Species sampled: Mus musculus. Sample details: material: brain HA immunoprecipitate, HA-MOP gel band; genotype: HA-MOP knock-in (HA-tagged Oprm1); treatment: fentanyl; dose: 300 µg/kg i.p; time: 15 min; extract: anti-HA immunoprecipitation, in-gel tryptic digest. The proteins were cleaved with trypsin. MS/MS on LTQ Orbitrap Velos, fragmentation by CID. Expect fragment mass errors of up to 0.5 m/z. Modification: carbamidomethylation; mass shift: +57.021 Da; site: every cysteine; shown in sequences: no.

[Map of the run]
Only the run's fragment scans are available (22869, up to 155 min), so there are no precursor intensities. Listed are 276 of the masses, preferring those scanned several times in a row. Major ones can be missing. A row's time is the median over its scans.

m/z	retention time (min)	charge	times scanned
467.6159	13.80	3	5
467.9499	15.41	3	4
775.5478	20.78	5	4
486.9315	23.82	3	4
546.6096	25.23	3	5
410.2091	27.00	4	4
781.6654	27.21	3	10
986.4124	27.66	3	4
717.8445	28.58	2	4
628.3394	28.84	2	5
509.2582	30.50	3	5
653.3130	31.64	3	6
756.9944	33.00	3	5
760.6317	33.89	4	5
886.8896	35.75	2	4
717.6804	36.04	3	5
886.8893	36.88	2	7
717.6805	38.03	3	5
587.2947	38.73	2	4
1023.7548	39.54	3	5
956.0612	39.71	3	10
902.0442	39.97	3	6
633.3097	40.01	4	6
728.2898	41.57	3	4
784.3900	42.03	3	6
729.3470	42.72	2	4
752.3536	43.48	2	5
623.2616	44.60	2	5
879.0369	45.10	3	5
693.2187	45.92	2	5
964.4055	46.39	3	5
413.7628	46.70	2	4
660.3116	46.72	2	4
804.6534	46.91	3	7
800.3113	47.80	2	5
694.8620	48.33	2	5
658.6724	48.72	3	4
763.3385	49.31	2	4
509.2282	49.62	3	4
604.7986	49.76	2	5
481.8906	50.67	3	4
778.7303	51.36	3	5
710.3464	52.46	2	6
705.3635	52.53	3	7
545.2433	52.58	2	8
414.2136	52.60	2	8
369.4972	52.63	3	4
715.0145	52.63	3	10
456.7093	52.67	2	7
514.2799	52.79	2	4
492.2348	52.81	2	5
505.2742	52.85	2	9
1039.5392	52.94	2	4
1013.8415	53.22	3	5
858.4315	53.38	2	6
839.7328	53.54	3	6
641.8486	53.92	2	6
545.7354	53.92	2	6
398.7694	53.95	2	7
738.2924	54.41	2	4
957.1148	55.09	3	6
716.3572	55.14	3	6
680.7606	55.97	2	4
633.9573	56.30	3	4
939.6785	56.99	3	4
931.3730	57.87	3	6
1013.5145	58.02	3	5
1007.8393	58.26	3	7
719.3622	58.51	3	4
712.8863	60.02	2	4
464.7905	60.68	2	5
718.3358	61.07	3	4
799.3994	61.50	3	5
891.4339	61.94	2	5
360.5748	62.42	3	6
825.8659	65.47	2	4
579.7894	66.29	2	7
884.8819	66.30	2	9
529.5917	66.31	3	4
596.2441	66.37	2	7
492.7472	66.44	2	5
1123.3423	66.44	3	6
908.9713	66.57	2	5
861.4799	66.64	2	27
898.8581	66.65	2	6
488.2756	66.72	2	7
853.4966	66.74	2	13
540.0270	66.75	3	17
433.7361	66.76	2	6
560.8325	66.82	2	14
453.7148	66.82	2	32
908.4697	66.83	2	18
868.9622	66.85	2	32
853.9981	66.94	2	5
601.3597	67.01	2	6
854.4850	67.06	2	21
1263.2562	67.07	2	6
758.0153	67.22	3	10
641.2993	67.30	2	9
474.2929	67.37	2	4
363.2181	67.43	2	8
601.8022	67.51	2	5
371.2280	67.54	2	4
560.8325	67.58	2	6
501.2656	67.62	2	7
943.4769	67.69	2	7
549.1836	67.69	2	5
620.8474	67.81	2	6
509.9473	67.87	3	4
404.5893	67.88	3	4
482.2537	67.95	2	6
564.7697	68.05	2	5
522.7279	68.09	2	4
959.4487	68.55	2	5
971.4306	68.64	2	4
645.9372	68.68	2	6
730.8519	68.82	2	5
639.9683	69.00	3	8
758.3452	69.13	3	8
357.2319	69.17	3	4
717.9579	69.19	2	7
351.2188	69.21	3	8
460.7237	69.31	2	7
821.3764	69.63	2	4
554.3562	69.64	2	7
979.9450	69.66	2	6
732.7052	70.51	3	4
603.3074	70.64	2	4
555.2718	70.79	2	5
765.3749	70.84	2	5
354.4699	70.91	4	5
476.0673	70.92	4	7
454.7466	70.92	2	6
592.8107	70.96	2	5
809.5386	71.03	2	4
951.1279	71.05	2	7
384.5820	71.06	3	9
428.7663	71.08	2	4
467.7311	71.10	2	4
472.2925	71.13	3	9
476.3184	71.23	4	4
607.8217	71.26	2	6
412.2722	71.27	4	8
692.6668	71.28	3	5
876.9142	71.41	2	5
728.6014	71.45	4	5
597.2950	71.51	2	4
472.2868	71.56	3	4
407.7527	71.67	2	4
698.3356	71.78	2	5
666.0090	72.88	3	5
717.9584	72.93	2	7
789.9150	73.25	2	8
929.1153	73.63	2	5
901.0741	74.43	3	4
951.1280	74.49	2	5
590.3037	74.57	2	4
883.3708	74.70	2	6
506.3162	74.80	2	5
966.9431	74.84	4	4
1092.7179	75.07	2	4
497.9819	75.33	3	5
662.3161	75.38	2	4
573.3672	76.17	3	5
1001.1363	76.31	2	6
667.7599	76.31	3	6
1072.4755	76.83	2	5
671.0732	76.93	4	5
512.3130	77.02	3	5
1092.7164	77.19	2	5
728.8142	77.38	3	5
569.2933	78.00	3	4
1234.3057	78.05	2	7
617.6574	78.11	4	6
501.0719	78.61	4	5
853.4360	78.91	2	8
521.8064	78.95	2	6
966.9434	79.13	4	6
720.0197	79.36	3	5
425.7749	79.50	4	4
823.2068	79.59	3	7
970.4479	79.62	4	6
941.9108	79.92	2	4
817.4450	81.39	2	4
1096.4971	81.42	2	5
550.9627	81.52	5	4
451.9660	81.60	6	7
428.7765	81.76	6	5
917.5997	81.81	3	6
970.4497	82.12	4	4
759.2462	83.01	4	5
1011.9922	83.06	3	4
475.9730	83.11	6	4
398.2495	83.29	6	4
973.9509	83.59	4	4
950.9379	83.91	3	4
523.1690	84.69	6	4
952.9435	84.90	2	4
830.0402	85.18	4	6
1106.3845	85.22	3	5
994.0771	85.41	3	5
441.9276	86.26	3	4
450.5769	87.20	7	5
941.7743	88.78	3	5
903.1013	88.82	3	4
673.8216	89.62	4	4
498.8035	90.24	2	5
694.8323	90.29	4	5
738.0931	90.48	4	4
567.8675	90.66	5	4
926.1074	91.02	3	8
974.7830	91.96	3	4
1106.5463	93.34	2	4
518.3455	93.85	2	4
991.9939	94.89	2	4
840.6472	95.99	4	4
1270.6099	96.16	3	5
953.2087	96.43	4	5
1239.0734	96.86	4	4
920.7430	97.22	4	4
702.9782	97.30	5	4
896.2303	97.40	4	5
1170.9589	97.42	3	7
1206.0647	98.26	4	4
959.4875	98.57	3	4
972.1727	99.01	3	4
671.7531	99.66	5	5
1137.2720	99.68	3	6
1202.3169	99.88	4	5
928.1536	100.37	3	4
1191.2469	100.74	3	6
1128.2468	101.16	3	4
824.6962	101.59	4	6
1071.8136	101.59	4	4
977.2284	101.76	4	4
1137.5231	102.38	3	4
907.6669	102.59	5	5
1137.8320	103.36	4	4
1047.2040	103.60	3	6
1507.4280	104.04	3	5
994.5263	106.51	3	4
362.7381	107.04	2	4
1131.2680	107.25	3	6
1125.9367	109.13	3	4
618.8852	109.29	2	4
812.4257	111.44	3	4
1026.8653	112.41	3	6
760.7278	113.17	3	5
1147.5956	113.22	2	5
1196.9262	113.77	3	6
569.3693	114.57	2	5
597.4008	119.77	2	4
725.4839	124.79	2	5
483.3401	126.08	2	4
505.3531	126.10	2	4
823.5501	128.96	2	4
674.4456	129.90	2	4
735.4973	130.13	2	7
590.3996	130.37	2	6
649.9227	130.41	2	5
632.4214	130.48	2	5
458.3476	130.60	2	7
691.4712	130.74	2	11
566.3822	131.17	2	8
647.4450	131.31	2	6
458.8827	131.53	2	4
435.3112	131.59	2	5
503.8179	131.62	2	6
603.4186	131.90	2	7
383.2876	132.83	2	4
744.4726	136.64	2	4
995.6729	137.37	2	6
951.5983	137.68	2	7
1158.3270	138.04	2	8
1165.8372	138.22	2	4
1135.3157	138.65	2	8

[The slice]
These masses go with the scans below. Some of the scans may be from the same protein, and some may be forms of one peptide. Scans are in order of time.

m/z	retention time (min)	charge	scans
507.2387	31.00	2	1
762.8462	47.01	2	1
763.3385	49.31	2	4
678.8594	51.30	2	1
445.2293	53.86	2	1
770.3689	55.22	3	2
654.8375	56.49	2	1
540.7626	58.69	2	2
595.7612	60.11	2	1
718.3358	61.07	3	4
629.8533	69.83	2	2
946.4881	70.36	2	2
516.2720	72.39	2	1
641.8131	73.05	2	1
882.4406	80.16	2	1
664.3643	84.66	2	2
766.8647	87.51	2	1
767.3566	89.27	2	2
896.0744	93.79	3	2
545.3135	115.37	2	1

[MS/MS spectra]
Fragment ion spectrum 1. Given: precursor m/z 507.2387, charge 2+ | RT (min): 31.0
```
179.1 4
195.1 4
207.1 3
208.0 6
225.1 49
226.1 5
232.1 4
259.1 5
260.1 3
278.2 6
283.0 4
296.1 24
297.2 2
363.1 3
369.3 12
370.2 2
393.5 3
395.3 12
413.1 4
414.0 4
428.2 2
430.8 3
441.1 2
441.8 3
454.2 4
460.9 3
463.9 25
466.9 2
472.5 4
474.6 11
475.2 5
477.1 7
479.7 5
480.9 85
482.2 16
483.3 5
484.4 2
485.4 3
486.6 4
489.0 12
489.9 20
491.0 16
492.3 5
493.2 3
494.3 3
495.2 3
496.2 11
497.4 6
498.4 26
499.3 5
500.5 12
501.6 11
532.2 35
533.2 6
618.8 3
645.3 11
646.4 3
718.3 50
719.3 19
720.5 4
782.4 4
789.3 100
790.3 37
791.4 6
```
Match: SHAWYHGR
Reliability: firm
Source protein: SH2 domain-containing protein 3C (Sh2d3c, Q9QZS8) (or a close relative)
Peaks accounted for: 789.3 -> y6, 718.3 -> y5, 225.1 -> b2, 790.3 -> y6 13C, 532.2 -> y4, 498.4 -> prec-H2O++, 463.9 -> y7++, 296.1 -> b3, 719.3 -> y5 13C, 482.2 -> b4, 395.3 -> y6++, 369.3 -> y3, 645.3 -> b5, 533.2 -> y4 13C, 278.2 -> b3-H2O, 483.3 -> b4 13C, 232.1 -> y2, 454.2 -> a4, 782.4 -> b6, 646.4 -> b5 13C, 207.1 -> b2-H2O, 370.2 -> y3 13C

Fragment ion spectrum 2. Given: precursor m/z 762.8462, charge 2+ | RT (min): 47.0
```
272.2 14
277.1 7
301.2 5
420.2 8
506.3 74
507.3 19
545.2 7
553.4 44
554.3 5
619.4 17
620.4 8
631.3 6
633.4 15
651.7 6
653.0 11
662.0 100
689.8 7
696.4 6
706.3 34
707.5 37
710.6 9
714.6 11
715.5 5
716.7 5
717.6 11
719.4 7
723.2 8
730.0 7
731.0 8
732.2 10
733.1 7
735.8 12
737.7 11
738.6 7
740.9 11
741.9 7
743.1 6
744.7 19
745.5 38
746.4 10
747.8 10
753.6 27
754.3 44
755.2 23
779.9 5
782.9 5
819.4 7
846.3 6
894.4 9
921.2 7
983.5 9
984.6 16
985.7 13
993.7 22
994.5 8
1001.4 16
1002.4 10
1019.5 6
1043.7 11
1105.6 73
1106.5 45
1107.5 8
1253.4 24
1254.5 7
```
Match: SDGCPNSTSLPHPR
Reliability: firm
Source protein: SH2 domain-containing protein 3C (Sh2d3c, Q9QZS8)
Peaks accounted for: 662.0 -> y12++, 506.3 -> y4, 1105.6 -> y10, 1106.5 -> y10 13C, 553.4 -> y10++, 706.3 -> y6, 753.6 -> prec-H2O++, 1253.4 -> b12, 507.3 -> y4 13C, 619.4 -> y5, 1001.4 -> b10-H2O, 633.4 -> y11++, 272.2 -> y2, 653.0 -> y12-H2O++, 894.4 -> y8, 420.2 -> b4, 620.4 -> y5 13C, 1254.5 -> b12 13C, 719.4 -> y13++, 819.4 -> b8, 1019.5 -> b10, 631.3 -> b6

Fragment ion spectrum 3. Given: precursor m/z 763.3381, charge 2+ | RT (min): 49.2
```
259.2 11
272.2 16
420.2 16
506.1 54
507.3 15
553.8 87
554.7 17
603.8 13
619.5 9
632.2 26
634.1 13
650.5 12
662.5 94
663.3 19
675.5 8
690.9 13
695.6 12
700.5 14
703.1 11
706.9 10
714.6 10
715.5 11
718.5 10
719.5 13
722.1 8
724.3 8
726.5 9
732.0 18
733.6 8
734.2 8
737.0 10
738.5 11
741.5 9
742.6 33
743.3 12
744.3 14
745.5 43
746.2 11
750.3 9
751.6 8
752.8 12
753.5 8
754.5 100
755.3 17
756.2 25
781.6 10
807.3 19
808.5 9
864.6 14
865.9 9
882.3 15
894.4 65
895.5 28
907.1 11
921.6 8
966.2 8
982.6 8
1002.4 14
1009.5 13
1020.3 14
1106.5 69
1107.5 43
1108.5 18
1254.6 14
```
Relative to scan 2, this peptide measures about 0.98 Da heavier. The peaks in common include scan 2's b4, y2, y4, y5, y8, y10++ and y12++.
Match: SDGCPN(+0.98)STSLPHPR
Reliability: good
Source protein: SH2 domain-containing protein 3C (Sh2d3c, Q9QZS8)
Peaks accounted for: 754.5 -> prec-H2O++, 662.5 -> y12++, 553.8 -> y10++, 1106.5 -> y10, 894.4 -> y8, 506.1 -> y4, 1107.5 -> y10 13C, 895.5 -> y8 13C, 632.2 -> b6, 807.3 -> y7, 272.2 -> y2, 420.2 -> b4, 507.3 -> y4 13C, 1020.3 -> b10, 1254.6 -> b12, 1002.4 -> b10-H2O, 634.1 -> y11++, 1009.5 -> y9, 907.1 -> b9, 619.5 -> y5

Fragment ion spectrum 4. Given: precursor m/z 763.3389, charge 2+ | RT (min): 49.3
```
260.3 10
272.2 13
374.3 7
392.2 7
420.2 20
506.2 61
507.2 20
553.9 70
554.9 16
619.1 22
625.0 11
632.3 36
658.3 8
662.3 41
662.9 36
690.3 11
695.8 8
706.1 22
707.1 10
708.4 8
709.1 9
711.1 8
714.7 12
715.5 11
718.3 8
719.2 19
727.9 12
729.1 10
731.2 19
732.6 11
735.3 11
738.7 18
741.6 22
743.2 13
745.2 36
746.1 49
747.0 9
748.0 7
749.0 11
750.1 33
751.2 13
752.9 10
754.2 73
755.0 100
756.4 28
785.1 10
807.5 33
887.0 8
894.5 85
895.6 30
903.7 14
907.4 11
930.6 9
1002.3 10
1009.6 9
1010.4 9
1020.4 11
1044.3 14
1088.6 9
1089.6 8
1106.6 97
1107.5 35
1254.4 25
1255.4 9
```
The same precursor as scan 3 and at about the same time. The peaks in common include scan 3's y2, y4, y7, y8, y9, y10, y10++ and y12++.
Match: SDGCPN(+0.98)STSLPHPR
Reliability: firm
Source protein: SH2 domain-containing protein 3C (Sh2d3c, Q9QZS8)
Peaks accounted for: 1106.6 -> y10, 894.5 -> y8, 754.2 -> prec-H2O++, 553.9 -> y10++, 506.2 -> y4, 662.3 -> y12++, 632.3 -> b6, 1107.5 -> y10 13C, 807.5 -> y7, 895.6 -> y8 13C, 1254.4 -> b12, 507.2 -> y4 13C, 420.2 -> b4, 719.2 -> b7, 272.2 -> y2, 907.4 -> b9, 1020.4 -> b10, 260.3 -> b3, 1002.3 -> b10-H2O, 1009.6 -> y9, 1088.6 -> y10-H2O, 1255.4 -> b12 13C, 711.1 -> y13-H2O++

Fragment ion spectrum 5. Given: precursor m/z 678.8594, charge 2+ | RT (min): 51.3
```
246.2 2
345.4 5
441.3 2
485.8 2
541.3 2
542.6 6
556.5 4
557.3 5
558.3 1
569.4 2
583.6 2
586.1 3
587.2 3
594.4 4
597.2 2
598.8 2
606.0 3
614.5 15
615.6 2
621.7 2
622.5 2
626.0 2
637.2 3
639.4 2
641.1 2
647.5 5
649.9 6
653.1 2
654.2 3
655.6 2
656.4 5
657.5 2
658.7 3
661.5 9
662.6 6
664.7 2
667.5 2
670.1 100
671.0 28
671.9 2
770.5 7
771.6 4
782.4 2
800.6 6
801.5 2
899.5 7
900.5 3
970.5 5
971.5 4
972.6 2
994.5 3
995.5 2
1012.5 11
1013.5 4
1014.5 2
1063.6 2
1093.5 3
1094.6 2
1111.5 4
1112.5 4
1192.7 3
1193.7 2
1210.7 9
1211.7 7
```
Match: EGSLAEGRPDVVK
Reliability: firm
Source protein: Breast cancer anti-estrogen resistance protein 3 homolog (Bcar3, Q9QZK2)
Peaks accounted for: 670.1 -> prec-H2O++, 614.5 -> y12++, 1012.5 -> b10, 1210.7 -> b12 or y12-NH3, 770.5 -> y7, 899.5 -> y8, 800.6 -> b8, 345.4 -> y3, 557.3 -> y5, 970.5 -> y9, 1013.5 -> b10 13C, 1111.5 -> b11, 771.6 -> y7 13C, 1112.5 -> b11 13C, 1192.7 -> b12-H2O, 900.5 -> y8 13C, 994.5 -> b10-H2O, 1093.5 -> b11-H2O, 782.4 -> b8-H2O, 801.5 -> b8 13C, 558.3 -> y5 13C

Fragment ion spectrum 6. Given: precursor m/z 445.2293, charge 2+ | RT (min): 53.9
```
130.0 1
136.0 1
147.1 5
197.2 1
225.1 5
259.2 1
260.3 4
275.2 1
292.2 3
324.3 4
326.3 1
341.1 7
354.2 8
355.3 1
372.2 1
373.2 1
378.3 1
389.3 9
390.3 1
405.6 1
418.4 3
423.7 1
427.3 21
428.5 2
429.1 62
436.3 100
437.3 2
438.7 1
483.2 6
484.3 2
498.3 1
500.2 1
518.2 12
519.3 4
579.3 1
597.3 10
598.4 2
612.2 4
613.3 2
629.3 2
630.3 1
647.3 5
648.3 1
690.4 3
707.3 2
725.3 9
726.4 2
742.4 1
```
Match: ELEEELK
Reliability: good
Source protein: SH2 domain-containing protein 3C (Sh2d3c, Q9QZS8) (or a close relative)
Peaks accounted for: 436.3 -> prec-H2O++, 518.2 -> y4, 389.3 -> y3, 725.3 -> b6-H2O, 354.2 -> b3-H2O, 483.2 -> b4-H2O, 647.3 -> y5, 147.1 -> y1, 225.1 -> b2-H2O, 612.2 -> b5-H2O, 260.3 -> y2, 519.3 -> y4 13C, 324.3 -> y5++, 726.4 -> b6-H2O 13C, 484.3 -> b4-H2O 13C, 613.3 -> b5-H2O 13C, 390.3 -> y3 13C, 648.3 -> y5 13C, 355.3 -> b3-H2O 13C

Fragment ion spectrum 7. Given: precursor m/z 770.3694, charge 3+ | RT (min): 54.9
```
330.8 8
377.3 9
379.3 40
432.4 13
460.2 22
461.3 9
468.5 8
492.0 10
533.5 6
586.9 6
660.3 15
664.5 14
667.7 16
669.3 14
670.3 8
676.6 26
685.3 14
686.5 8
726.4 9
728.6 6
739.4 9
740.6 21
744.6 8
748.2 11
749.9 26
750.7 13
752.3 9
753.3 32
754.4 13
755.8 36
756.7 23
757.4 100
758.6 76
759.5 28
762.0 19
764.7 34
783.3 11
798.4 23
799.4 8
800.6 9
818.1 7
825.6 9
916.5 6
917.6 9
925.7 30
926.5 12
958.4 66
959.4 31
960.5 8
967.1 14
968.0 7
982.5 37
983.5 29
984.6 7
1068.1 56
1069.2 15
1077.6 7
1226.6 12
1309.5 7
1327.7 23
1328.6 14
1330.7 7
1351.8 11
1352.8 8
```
Match: RSSEPQLCPGNTPKPPGESDR
Reliability: firm
Source protein: SH2 domain-containing protein 3C (Sh2d3c, Q9QZS8)
Peaks accounted for: 757.4 -> y7, 958.4 -> b8, 1068.1 -> b20++, 379.3 -> y7++, 982.5 -> y9, 764.7 -> prec-H2O+++, 959.4 -> b8 13C, 925.7 -> y17++, 983.5 -> y9 13C, 676.6 -> y13++, 798.4 -> b7, 1327.7 -> b12, 460.2 -> b4, 660.3 -> y6, 967.1 -> b18++, 664.5 -> b12++, 1328.6 -> b12 13C, 685.3 -> b6, 1226.6 -> b11, 1351.8 -> y13, 492.0 -> y9++, 377.3 -> y3, 461.3 -> b4 13C, 739.4 -> y7-H2O, 825.6 -> b15++, 330.8 -> y6++, 799.4 -> b7 13C, 686.5 -> b6 13C, 1352.8 -> y13 13C, 916.5 -> y17-H2O++, 533.5 -> y10-H2O++

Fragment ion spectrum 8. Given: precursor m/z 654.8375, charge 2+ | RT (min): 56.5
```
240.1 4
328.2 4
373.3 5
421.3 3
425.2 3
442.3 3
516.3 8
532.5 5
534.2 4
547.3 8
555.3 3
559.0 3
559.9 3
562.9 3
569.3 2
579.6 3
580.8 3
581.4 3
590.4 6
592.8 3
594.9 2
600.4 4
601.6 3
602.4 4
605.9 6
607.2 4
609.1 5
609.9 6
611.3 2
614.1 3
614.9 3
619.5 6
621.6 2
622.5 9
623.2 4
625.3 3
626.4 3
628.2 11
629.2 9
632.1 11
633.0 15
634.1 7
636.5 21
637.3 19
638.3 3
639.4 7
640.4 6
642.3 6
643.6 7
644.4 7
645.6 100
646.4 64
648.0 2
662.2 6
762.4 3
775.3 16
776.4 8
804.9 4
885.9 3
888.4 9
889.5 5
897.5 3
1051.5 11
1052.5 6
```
Match: EKYILDSSPEK
Reliability: firm
Source protein: SH2 domain-containing protein 3C (Sh2d3c, Q9QZS8)
Peaks accounted for: 645.6 -> prec-H2O++, 775.3 -> y7, 1051.5 -> y9, 888.4 -> y8, 516.3 -> b4-H2O, 776.4 -> y7 13C, 547.3 -> y5, 662.2 -> y6, 1052.5 -> y9 13C, 889.5 -> y8 13C, 534.2 -> b4, 240.1 -> b2-H2O, 762.4 -> b6, 421.3 -> b3

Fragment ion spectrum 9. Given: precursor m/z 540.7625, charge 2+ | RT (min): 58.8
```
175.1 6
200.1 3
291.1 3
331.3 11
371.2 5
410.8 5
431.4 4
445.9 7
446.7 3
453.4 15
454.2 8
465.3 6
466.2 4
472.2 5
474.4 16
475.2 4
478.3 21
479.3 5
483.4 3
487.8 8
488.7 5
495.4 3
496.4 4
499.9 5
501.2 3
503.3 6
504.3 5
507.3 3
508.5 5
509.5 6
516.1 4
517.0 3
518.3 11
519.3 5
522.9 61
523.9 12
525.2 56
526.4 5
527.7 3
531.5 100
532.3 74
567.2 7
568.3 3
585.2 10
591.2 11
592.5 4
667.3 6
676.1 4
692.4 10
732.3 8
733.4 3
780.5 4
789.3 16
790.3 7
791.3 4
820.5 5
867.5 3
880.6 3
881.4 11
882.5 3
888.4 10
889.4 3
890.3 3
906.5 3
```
Match: EMQTLM(+15.99)GVR
Reliability: firm
Source protein: SH2 domain-containing protein 3C (Sh2d3c, Q9QZS8)
Peaks accounted for: 531.5 -> prec-H2O++, 478.3 -> y4, 789.3 -> b7-H2O, 591.2 -> y5, 331.3 -> y3, 888.4 -> b8-H2O, 692.4 -> y6, 585.2 -> b5-H2O, 732.3 -> b6-H2O, 175.1 -> y1, 479.3 -> y4 13C, 472.2 -> b4-H2O, 371.2 -> b3-H2O, 820.5 -> y7, 906.5 -> b8, 733.4 -> b6-H2O 13C

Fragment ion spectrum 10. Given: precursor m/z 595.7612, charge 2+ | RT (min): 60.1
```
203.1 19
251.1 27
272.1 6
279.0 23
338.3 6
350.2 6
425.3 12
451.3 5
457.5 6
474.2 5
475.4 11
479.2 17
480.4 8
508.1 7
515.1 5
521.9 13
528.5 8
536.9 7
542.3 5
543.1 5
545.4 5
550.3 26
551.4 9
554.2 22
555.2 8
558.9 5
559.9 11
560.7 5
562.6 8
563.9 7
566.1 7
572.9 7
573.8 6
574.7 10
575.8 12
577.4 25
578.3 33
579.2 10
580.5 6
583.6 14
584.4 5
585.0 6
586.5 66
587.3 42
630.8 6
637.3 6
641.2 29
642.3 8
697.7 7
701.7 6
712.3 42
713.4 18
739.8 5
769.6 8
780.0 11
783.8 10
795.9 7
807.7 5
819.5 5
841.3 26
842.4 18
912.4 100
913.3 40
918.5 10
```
Match: FMAEASESYR
Reliability: firm
Source protein: Breast cancer anti-estrogen resistance protein 3 homolog (Bcar3, Q9QZK2)
Peaks accounted for: 912.4 -> y8, 586.5 -> prec-H2O++, 712.3 -> y6, 913.3 -> y8 13C, 641.2 -> y5, 251.1 -> a2, 550.3 -> b5, 841.3 -> y7, 279.0 -> b2, 554.2 -> y4, 713.4 -> y6 13C, 479.2 -> b4, 425.3 -> y3, 551.4 -> b5 13C, 642.3 -> y5 13C, 555.2 -> y4 13C, 637.3 -> b6, 350.2 -> b3, 338.3 -> y2

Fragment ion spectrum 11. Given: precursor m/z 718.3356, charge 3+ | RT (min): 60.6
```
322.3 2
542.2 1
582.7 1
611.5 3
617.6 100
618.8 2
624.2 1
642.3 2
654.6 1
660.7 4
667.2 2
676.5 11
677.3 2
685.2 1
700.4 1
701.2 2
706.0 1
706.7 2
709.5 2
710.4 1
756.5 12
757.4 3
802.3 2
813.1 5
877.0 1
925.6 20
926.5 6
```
Match: SSEPQLCPGNTPKPPGESDR
Reliability: good
Source protein: SH2 domain-containing protein 3C (Sh2d3c, Q9QZS8)
Peaks accounted for: 617.6 -> y17+++, 925.6 -> y17++, 756.5 -> y14++, 676.5 -> y13++, 813.1 -> y15++, 660.7 -> y18+++, 611.5 -> y17-H2O+++

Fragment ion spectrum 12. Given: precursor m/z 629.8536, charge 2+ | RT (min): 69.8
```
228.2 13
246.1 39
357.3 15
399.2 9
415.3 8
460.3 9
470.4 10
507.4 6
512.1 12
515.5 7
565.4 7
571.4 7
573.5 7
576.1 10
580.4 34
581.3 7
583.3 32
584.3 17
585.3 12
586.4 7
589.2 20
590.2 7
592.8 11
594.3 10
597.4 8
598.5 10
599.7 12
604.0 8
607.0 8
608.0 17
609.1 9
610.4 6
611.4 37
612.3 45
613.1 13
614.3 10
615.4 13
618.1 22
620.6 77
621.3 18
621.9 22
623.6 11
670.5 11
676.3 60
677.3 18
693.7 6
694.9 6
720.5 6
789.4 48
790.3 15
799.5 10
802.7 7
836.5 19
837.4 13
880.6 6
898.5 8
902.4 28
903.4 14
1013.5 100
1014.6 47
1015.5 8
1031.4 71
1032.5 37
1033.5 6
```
Match: VKELLSEVDAR
Reliability: firm
Source protein: SH2 domain-containing protein 3C (Sh2d3c, Q9QZS8)
Peaks accounted for: 1013.5 -> b9, 620.6 -> prec-H2O++, 1031.4 -> y9, 676.3 -> y6, 789.4 -> y7, 1014.6 -> b9 13C, 246.1 -> y2, 1032.5 -> y9 13C, 580.4 -> y10++, 583.3 -> b5, 902.4 -> y8, 589.2 -> y5, 677.3 -> y6 13C, 790.3 -> y7 13C, 357.3 -> b3, 903.4 -> y8 13C, 228.2 -> b2, 670.5 -> b6, 470.4 -> b4, 799.5 -> b7, 460.3 -> y4, 898.5 -> b8, 565.4 -> b5-H2O, 590.2 -> y5 13C, 880.6 -> b8-H2O

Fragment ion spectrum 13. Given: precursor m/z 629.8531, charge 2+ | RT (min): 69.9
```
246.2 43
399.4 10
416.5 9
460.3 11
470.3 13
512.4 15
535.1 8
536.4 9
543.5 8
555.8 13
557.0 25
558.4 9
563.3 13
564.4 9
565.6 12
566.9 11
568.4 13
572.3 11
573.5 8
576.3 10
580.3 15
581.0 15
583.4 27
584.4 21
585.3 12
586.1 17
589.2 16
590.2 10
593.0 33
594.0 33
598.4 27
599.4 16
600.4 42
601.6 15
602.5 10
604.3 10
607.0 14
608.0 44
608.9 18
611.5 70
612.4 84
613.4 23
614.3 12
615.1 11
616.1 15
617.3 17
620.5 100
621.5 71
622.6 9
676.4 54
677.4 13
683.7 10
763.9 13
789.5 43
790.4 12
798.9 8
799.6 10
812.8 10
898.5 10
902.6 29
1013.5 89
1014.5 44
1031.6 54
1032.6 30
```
Same precursor as scan 12 and at about the same time. Shared peaks include that scan's b8, b9, y2, y4, y6, y7, y8 and y9.
Match: VKELLSEVDAR
Reliability: firm
Source protein: SH2 domain-containing protein 3C (Sh2d3c, Q9QZS8)
Peaks accounted for: 1013.5 -> b9, 1031.6 -> y9, 676.4 -> y6, 1014.5 -> b9 13C, 246.2 -> y2, 789.5 -> y7, 1032.6 -> y9 13C, 902.6 -> y8, 583.4 -> b5, 470.3 -> b4, 677.4 -> y6 13C, 790.4 -> y7 13C, 460.3 -> y4, 572.3 -> y5-NH3, 898.5 -> b8, 799.6 -> b7

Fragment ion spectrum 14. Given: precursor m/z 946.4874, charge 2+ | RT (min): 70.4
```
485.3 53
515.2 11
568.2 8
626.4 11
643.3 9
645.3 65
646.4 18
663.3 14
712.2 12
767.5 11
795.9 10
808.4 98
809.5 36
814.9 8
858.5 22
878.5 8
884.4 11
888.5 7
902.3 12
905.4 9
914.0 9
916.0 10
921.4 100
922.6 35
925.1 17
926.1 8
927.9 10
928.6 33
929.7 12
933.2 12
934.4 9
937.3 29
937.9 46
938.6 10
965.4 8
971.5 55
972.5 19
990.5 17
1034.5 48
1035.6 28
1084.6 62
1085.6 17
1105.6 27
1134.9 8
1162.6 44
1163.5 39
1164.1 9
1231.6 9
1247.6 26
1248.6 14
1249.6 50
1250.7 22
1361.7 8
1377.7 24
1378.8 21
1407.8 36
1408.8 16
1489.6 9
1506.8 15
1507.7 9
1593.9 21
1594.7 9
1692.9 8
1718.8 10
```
Match: KAVSEQSGAIIYCPVNR
Reliability: firm
Source protein: SH2 domain-containing protein 3C (Sh2d3c, Q9QZS8)
Peaks accounted for: 921.4 -> y7, 808.4 -> y6, 645.3 -> y5, 1084.6 -> b11, 971.5 -> b10, 485.3 -> y4, 1249.6 -> y11, 1034.5 -> y8, 937.9 -> prec-H2O++, 1162.6 -> y10, 1163.5 -> y10 13C, 1407.8 -> b13, 809.5 -> y6 13C, 922.6 -> y7 13C, 1035.6 -> y8 13C, 1105.6 -> y9, 1247.6 -> b12, 1377.7 -> y12, 858.5 -> b9, 1250.7 -> y11 13C, 1593.9 -> y14, 1378.8 -> y12 13C, 972.5 -> b10 13C, 646.4 -> y5 13C, 1085.6 -> b11 13C, 1408.8 -> b13 13C, 1506.8 -> y13, 1248.6 -> b12 13C, 626.4 -> b6-NH3, 515.2 -> b5, 643.3 -> b6, 1231.6 -> y11-H2O, 1507.7 -> y13 13C, 1594.7 -> y14 13C, 1692.9 -> y15

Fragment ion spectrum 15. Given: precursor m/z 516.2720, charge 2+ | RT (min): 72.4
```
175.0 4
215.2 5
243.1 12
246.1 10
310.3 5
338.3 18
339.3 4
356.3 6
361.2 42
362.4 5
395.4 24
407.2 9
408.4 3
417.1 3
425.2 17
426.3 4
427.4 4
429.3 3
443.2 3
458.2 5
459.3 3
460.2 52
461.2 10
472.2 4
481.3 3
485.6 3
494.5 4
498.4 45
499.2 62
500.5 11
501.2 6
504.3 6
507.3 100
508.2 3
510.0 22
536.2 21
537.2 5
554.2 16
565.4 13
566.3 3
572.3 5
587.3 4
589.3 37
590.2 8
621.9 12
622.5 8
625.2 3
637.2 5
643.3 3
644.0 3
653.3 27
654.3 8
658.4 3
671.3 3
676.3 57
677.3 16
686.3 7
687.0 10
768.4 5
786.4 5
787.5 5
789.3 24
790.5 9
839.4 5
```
Compared with scan 13, this peptide measures about 227.16 Da lighter. The peaks in common include scan 13's y2, y4, y6 and y7. Moved by the same mass: scan 13's b4 to 243.1 (b2 here), b5 to 356.3 (b3 here), b7 to 572.3 (b5 here), b8 to 671.3 (b6 here), b9 to 786.4 (b7 here).
Match: ELLSEVDAR
Reliability: firm
Source protein: SH2 domain-containing protein 3C (Sh2d3c, Q9QZS8)
Peaks accounted for: 507.3 -> prec-H2O++, 676.3 -> y6, 460.2 -> y4, 361.2 -> y3, 589.3 -> y5, 653.3 -> b6-H2O, 789.3 -> y7, 395.4 -> y7++, 425.2 -> b4-H2O, 554.2 -> b5-H2O, 677.3 -> y6 13C, 243.1 -> b2, 461.2 -> y4 13C, 246.1 -> y2, 790.5 -> y7 13C, 654.3 -> b6-H2O 13C, 590.2 -> y5 13C, 356.3 -> b3, 362.4 -> y3 13C, 839.4 -> b8-H2O, 215.2 -> a2, 768.4 -> b7-H2O, 786.4 -> b7, 572.3 -> b5, 175.0 -> y1, 426.3 -> b4-H2O 13C, 643.3 -> a6, 671.3 -> b6

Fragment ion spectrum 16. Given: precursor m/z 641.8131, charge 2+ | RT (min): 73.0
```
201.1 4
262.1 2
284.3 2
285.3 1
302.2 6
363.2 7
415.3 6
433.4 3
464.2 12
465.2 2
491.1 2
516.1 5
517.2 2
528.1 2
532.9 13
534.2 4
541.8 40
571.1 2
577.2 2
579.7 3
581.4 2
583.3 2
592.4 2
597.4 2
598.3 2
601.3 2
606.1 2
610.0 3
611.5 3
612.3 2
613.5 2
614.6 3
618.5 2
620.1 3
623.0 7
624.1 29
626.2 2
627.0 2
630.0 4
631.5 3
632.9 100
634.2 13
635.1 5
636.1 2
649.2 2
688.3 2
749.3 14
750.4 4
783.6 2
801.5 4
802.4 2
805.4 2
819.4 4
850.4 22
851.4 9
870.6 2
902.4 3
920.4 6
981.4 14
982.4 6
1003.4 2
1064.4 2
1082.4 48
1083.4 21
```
Match: SITMTDGLTTDK
Reliability: firm
Source protein: SH2 domain-containing protein 3C (Sh2d3c, Q9QZS8)
Peaks accounted for: 632.9 -> prec-H2O++, 1082.4 -> y10, 541.8 -> y10++, 850.4 -> y8, 1083.4 -> y10 13C, 749.3 -> y7, 981.4 -> y9, 532.9 -> y10-H2O++, 464.2 -> y4, 851.4 -> y8 13C, 363.2 -> y3, 982.4 -> y9 13C, 302.2 -> b3, 920.4 -> b9, 415.3 -> b4-H2O, 516.1 -> b5-H2O, 819.4 -> b8, 750.4 -> y7 13C, 534.2 -> b5, 201.1 -> b2, 801.5 -> b8-H2O, 902.4 -> b9-H2O, 1003.4 -> b10-H2O, 284.3 -> b3-H2O, 598.3 -> y11++, 1064.4 -> y10-H2O, 465.2 -> y4 13C, 517.2 -> b5-H2O 13C, 649.2 -> b6, 262.1 -> y2, 802.4 -> b8-H2O 13C

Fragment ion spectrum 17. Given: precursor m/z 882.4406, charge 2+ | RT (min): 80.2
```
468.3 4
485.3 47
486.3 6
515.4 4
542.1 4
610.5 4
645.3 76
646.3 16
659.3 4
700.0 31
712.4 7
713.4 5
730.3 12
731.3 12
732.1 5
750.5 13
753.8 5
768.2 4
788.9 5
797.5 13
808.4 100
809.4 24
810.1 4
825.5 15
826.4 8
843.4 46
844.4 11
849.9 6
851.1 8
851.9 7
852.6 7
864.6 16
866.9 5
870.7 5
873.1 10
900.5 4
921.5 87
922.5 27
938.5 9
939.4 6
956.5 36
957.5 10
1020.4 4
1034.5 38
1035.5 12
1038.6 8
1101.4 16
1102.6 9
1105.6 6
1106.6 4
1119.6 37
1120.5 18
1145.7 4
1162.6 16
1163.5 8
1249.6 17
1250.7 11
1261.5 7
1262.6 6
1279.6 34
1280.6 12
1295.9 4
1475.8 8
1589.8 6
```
Relative to scan 14, the neutral mass is about 128.09 Da lighter. Shared peaks include scan 14's y4, y5, y6, y7, y8, y9, y10 and y11. Shifted by that mass: scan 14's b9 to 730.3 (b8 here), b10 to 843.4 (b9 here), b11 to 956.5 (b10 here), b12 to 1119.6 (b11 here), b13 to 1279.6 (b12 here).
Match: AVSEQSGAIIYCPVNR
Reliability: firm
Source protein: SH2 domain-containing protein 3C (Sh2d3c, Q9QZS8)
Peaks accounted for: 808.4 -> y6, 921.5 -> y7, 645.3 -> y5, 485.3 -> y4, 843.4 -> b9, 1034.5 -> y8, 1119.6 -> b11, 956.5 -> b10, 1279.6 -> b12, 922.5 -> y7 13C, 809.4 -> y6 13C, 1120.5 -> b11 13C, 1249.6 -> y11, 1162.6 -> y10, 646.3 -> y5 13C, 825.5 -> b9-H2O, 797.5 -> y14++, 1035.5 -> y8 13C, 730.3 -> b8, 1280.6 -> b12 13C, 1250.7 -> y11 13C, 844.4 -> b9 13C, 957.5 -> b10 13C, 938.5 -> b10-H2O, 1163.5 -> y10 13C, 1475.8 -> b14, 1261.5 -> b12-H2O, 712.4 -> b8-H2O, 1105.6 -> y9, 486.3 -> y4 13C, 1589.8 -> b15, 1106.6 -> y9 13C, 659.3 -> b7, 1145.7 -> y10-NH3, 468.3 -> y4-NH3

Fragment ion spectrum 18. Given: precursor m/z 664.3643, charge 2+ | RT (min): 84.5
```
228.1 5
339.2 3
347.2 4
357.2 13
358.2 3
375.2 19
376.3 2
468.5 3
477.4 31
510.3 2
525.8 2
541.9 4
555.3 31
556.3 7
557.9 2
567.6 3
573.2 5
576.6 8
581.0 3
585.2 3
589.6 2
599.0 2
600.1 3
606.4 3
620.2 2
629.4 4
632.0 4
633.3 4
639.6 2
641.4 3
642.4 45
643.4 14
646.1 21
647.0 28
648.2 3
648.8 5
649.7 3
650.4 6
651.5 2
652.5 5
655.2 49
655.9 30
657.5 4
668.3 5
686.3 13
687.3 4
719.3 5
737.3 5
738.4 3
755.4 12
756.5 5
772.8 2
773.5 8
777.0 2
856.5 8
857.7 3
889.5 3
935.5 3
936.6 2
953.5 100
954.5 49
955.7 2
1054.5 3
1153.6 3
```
Match: TGSEPTLSPALVR
Reliability: firm
Source protein: Breast cancer anti-estrogen resistance protein 3 homolog (Bcar3, Q9QZK2)
Peaks accounted for: 953.5 -> y9, 954.5 -> y9 13C, 655.2 -> prec-H2O++, 642.4 -> y6, 477.4 -> y9++, 555.3 -> y5, 375.2 -> b4, 643.4 -> y6 13C, 357.2 -> b4-H2O, 686.3 -> b7, 755.4 -> y7 or b8-H2O, 773.5 -> b8, 856.5 -> y8, 556.3 -> y5 13C, 668.3 -> b7-H2O, 228.1 -> b3-H2O, 573.2 -> b6, 541.9 -> y10++, 347.2 -> a4, 687.3 -> b7 13C, 358.2 -> b4-H2O 13C, 935.5 -> y9-H2O, 857.7 -> y8 13C, 1054.5 -> b11, 1153.6 -> b12, 376.3 -> b4 13C

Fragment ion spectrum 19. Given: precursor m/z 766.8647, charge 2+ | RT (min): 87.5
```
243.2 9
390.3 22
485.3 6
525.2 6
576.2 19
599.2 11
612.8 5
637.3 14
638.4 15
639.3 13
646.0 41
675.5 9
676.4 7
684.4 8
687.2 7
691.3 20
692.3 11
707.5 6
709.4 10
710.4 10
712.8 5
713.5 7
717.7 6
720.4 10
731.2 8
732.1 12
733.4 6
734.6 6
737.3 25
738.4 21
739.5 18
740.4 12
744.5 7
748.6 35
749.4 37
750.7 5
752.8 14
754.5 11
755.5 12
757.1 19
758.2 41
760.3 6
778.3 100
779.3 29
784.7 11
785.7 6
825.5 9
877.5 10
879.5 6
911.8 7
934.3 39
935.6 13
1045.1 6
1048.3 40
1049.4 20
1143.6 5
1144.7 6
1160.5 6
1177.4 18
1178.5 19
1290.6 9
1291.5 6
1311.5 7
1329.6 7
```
Match: ELLENGVSDGEWGK
Reliability: firm
Source protein: SH2 domain-containing protein 3C (Sh2d3c, Q9QZS8)
Peaks accounted for: 778.3 -> y7, 646.0 -> y12++, 758.2 -> prec-H2O++, 1048.3 -> y10, 934.3 -> y9, 779.3 -> y7 13C, 737.3 -> b7-H2O, 390.3 -> y3, 1049.4 -> y10 13C, 691.3 -> y6, 576.2 -> y5, 1177.4 -> y11, 638.4 -> b6-H2O, 692.3 -> y6 13C, 599.2 -> b5, 877.5 -> y8, 243.2 -> b2, 1290.6 -> y12, 1329.6 -> b12, 1311.5 -> b12-H2O, 1291.5 -> y12 13C, 485.3 -> b4, 760.3 -> y7-H2O, 1160.5 -> y11-NH3, 1143.6 -> b11

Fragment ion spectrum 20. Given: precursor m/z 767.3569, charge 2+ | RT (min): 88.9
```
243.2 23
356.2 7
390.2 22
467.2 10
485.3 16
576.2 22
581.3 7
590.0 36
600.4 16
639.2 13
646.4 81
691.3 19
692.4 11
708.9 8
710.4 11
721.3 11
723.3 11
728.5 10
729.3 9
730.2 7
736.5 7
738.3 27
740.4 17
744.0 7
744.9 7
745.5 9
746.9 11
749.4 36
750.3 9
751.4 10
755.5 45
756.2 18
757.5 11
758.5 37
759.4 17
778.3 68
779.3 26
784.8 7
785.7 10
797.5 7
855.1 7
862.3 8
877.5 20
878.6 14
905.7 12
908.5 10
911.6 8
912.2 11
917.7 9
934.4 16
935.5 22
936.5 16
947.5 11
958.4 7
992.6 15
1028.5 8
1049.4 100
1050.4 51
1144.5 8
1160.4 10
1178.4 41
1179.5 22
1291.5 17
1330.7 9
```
Compared with scan 19, this peptide measures about 0.98 Da heavier. Shared peaks include scan 19's b4, y3, y5, y6, y7, y8, y9 and y12++.
Match: ELLEN(+0.98)GVSDGEWGK
Reliability: firm
Source protein: SH2 domain-containing protein 3C (Sh2d3c, Q9QZS8)
Peaks accounted for: 1049.4 -> y10, 646.4 -> y12++, 778.3 -> y7, 1050.4 -> y10 13C, 1178.4 -> y11, 758.5 -> prec-H2O++, 590.0 -> y11++, 738.3 -> b7-H2O, 779.3 -> y7 13C, 243.2 -> b2, 1179.5 -> y11 13C, 576.2 -> y5, 390.2 -> y3, 877.5 -> y8, 691.3 -> y6, 1291.5 -> y12, 600.4 -> b5, 934.4 -> y9, 485.3 -> b4, 878.6 -> y8 13C, 639.2 -> b6-H2O, 692.4 -> y6 13C, 1160.4 -> y11-H2O, 467.2 -> b4-H2O, 1330.7 -> b12, 1144.5 -> b11, 958.4 -> b9, 356.2 -> b3

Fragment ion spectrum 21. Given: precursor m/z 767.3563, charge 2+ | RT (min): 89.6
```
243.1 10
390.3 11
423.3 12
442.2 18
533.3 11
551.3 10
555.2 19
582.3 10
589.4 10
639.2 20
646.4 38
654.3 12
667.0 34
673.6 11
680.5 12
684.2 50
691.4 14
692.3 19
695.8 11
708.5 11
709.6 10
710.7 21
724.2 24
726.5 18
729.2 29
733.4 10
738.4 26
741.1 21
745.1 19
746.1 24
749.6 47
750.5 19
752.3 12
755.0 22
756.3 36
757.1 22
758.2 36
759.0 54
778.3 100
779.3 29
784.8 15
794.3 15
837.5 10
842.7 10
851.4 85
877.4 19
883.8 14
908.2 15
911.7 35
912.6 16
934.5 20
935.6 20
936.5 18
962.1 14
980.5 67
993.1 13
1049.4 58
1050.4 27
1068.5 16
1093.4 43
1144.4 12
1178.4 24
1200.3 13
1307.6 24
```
Same precursor as scan 20. Shared peaks include scan 20's y3, y6, y7, y8, y9, y10, y11 and y12++.
Match: ELLEN(+0.98)GVSDGEWGK
Reliability: firm
Source protein: SH2 domain-containing protein 3C (Sh2d3c, Q9QZS8)
Peaks accounted for: 778.3 -> y7, 1049.4 -> y10, 646.4 -> y12++, 756.3 -> b7, 758.2 -> prec-H2O++, 779.3 -> y7 13C, 1050.4 -> y10 13C, 738.4 -> b7-H2O, 1178.4 -> y11, 934.5 -> y9, 639.2 -> b6-H2O, 877.4 -> y8, 691.4 -> y6, 1144.4 -> b11, 390.3 -> y3, 243.1 -> b2, 582.3 -> b5-H2O

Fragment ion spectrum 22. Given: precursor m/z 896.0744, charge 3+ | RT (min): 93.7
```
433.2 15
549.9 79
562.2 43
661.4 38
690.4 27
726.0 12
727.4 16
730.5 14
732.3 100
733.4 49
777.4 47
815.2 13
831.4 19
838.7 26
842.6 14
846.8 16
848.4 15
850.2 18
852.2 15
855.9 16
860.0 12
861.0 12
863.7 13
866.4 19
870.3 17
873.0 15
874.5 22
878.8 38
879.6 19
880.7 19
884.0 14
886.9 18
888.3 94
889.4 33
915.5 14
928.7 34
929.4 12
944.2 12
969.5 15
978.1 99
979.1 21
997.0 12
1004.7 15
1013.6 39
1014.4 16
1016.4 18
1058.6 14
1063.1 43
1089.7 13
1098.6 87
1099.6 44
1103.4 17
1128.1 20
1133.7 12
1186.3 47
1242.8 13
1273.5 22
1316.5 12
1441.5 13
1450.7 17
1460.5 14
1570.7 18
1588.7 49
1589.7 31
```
Match: TTIPEEEEEEEE(+14.02)EPIGVAVEEER
Reliability: tentative
Next best: TTIPEEEEEE(+14.02)EEEPIGVAVEEER (speculative); TTIPEEEEEEEEE(+14.02)PIGVAVEEER (speculative); TTIPEEEEEEE(+14.02)EEPIGVAVEEER (speculative)
These differ only in where the modification sits.
Source protein: Lamin-B1 (Lmnb1, P14733)
Peaks accounted for, assuming the first: 732.3 -> y6, 978.1 -> b17++, 888.3 -> y8, 1098.6 -> y10, 549.9 -> y10++, 733.4 -> y6 13C, 1588.7 -> b13, 1186.3 -> y20++, 1099.6 -> y10 13C, 562.2 -> y4, 1063.1 -> b19++, 1013.6 -> b18++, 661.4 -> y5, 928.7 -> b16++, 889.4 -> y8 13C, 1589.7 -> b13 13C, 831.4 -> y7, 870.3 -> y8-H2O or y15-H2O++, 433.2 -> y3, 730.5 -> b12++, 1058.6 -> b9, 1441.5 -> b12-H2O, 1242.8 -> y21++, 815.2 -> y14++, 944.2 -> y16++, 1316.5 -> b11, 929.4 -> b8

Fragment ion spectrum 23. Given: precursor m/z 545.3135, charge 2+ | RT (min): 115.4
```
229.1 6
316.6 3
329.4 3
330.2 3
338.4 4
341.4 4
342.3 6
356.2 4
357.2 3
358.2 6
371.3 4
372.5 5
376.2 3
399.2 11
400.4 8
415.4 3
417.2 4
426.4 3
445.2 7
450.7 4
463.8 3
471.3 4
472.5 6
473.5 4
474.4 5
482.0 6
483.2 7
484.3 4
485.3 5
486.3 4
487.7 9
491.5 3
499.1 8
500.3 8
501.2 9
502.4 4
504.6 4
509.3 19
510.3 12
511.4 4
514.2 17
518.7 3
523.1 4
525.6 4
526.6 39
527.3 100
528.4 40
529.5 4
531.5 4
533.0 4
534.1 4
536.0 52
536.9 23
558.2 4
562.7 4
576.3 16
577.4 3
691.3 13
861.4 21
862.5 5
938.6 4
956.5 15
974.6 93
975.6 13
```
Match: FTTLLDGLLP
Reliability: firm
Source protein: Embryonal Fyn-associated substrate (Efs, Q64355)
Peaks accounted for: 974.6 -> b9, 536.0 -> prec-H2O++, 861.4 -> b8, 514.2 -> y5, 576.3 -> b5, 956.5 -> b9-H2O, 975.6 -> b9 13C, 691.3 -> b6, 399.2 -> y4, 445.2 -> b4-H2O, 342.3 -> y3, 229.1 -> y2, 862.5 -> b8 13C, 577.4 -> b5 13C

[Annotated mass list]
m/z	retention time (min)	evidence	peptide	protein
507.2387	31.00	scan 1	SHAWYHGR	Sh2d3c (or a close relative)
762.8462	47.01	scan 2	SDGCPNSTSLPHPR	Sh2d3c
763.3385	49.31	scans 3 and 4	SDGCPN(+0.98)STSLPHPR	Sh2d3c
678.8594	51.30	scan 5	EGSLAEGRPDVVK	Bcar3
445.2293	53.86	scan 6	ELEEELK	Sh2d3c (or a close relative)
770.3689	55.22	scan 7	RSSEPQLCPGNTPKPPGESDR	Sh2d3c
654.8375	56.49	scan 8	EKYILDSSPEK	Sh2d3c
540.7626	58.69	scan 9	EMQTLM(+15.99)GVR	Sh2d3c
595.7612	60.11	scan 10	FMAEASESYR	Bcar3
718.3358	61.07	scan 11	SSEPQLCPGNTPKPPGESDR	Sh2d3c
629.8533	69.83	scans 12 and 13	VKELLSEVDAR	Sh2d3c
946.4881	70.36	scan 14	KAVSEQSGAIIYCPVNR	Sh2d3c
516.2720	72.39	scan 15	ELLSEVDAR	Sh2d3c
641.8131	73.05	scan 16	SITMTDGLTTDK	Sh2d3c
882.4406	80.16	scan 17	AVSEQSGAIIYCPVNR	Sh2d3c
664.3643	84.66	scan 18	TGSEPTLSPALVR	Bcar3
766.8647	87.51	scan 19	ELLENGVSDGEWGK	Sh2d3c
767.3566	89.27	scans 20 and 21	ELLEN(+0.98)GVSDGEWGK	Sh2d3c
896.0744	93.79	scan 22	TTIPEEEEEEEE(+14.02)EPIGVAVEEER (site uncertain)	Lmnb1
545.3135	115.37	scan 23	FTTLLDGLLP	Efs

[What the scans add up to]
- Scans 1, 2, 3, 4, 6, 7, 8, 9, 11, 12, 13, 14, 15, 16, 17, 19, 20 and 21: 13 peptides of SH2 domain-containing protein 3C (Sh2d3c, Q9QZS8). These scans cover residues 184-194, 198-204, 212-219, 300-316, 354-365, 369-382, 440-460, 521-534, 572-582 and 604-612 of its 854 residues. 2 of the peptides could also come from a close relative.
- Scans 5, 10 and 18: 3 peptides of Breast cancer anti-estrogen resistance protein 3 homolog (Bcar3, Q9QZK2). These scans cover residues 269-281, 363-375 and 744-753 of its 820 residues.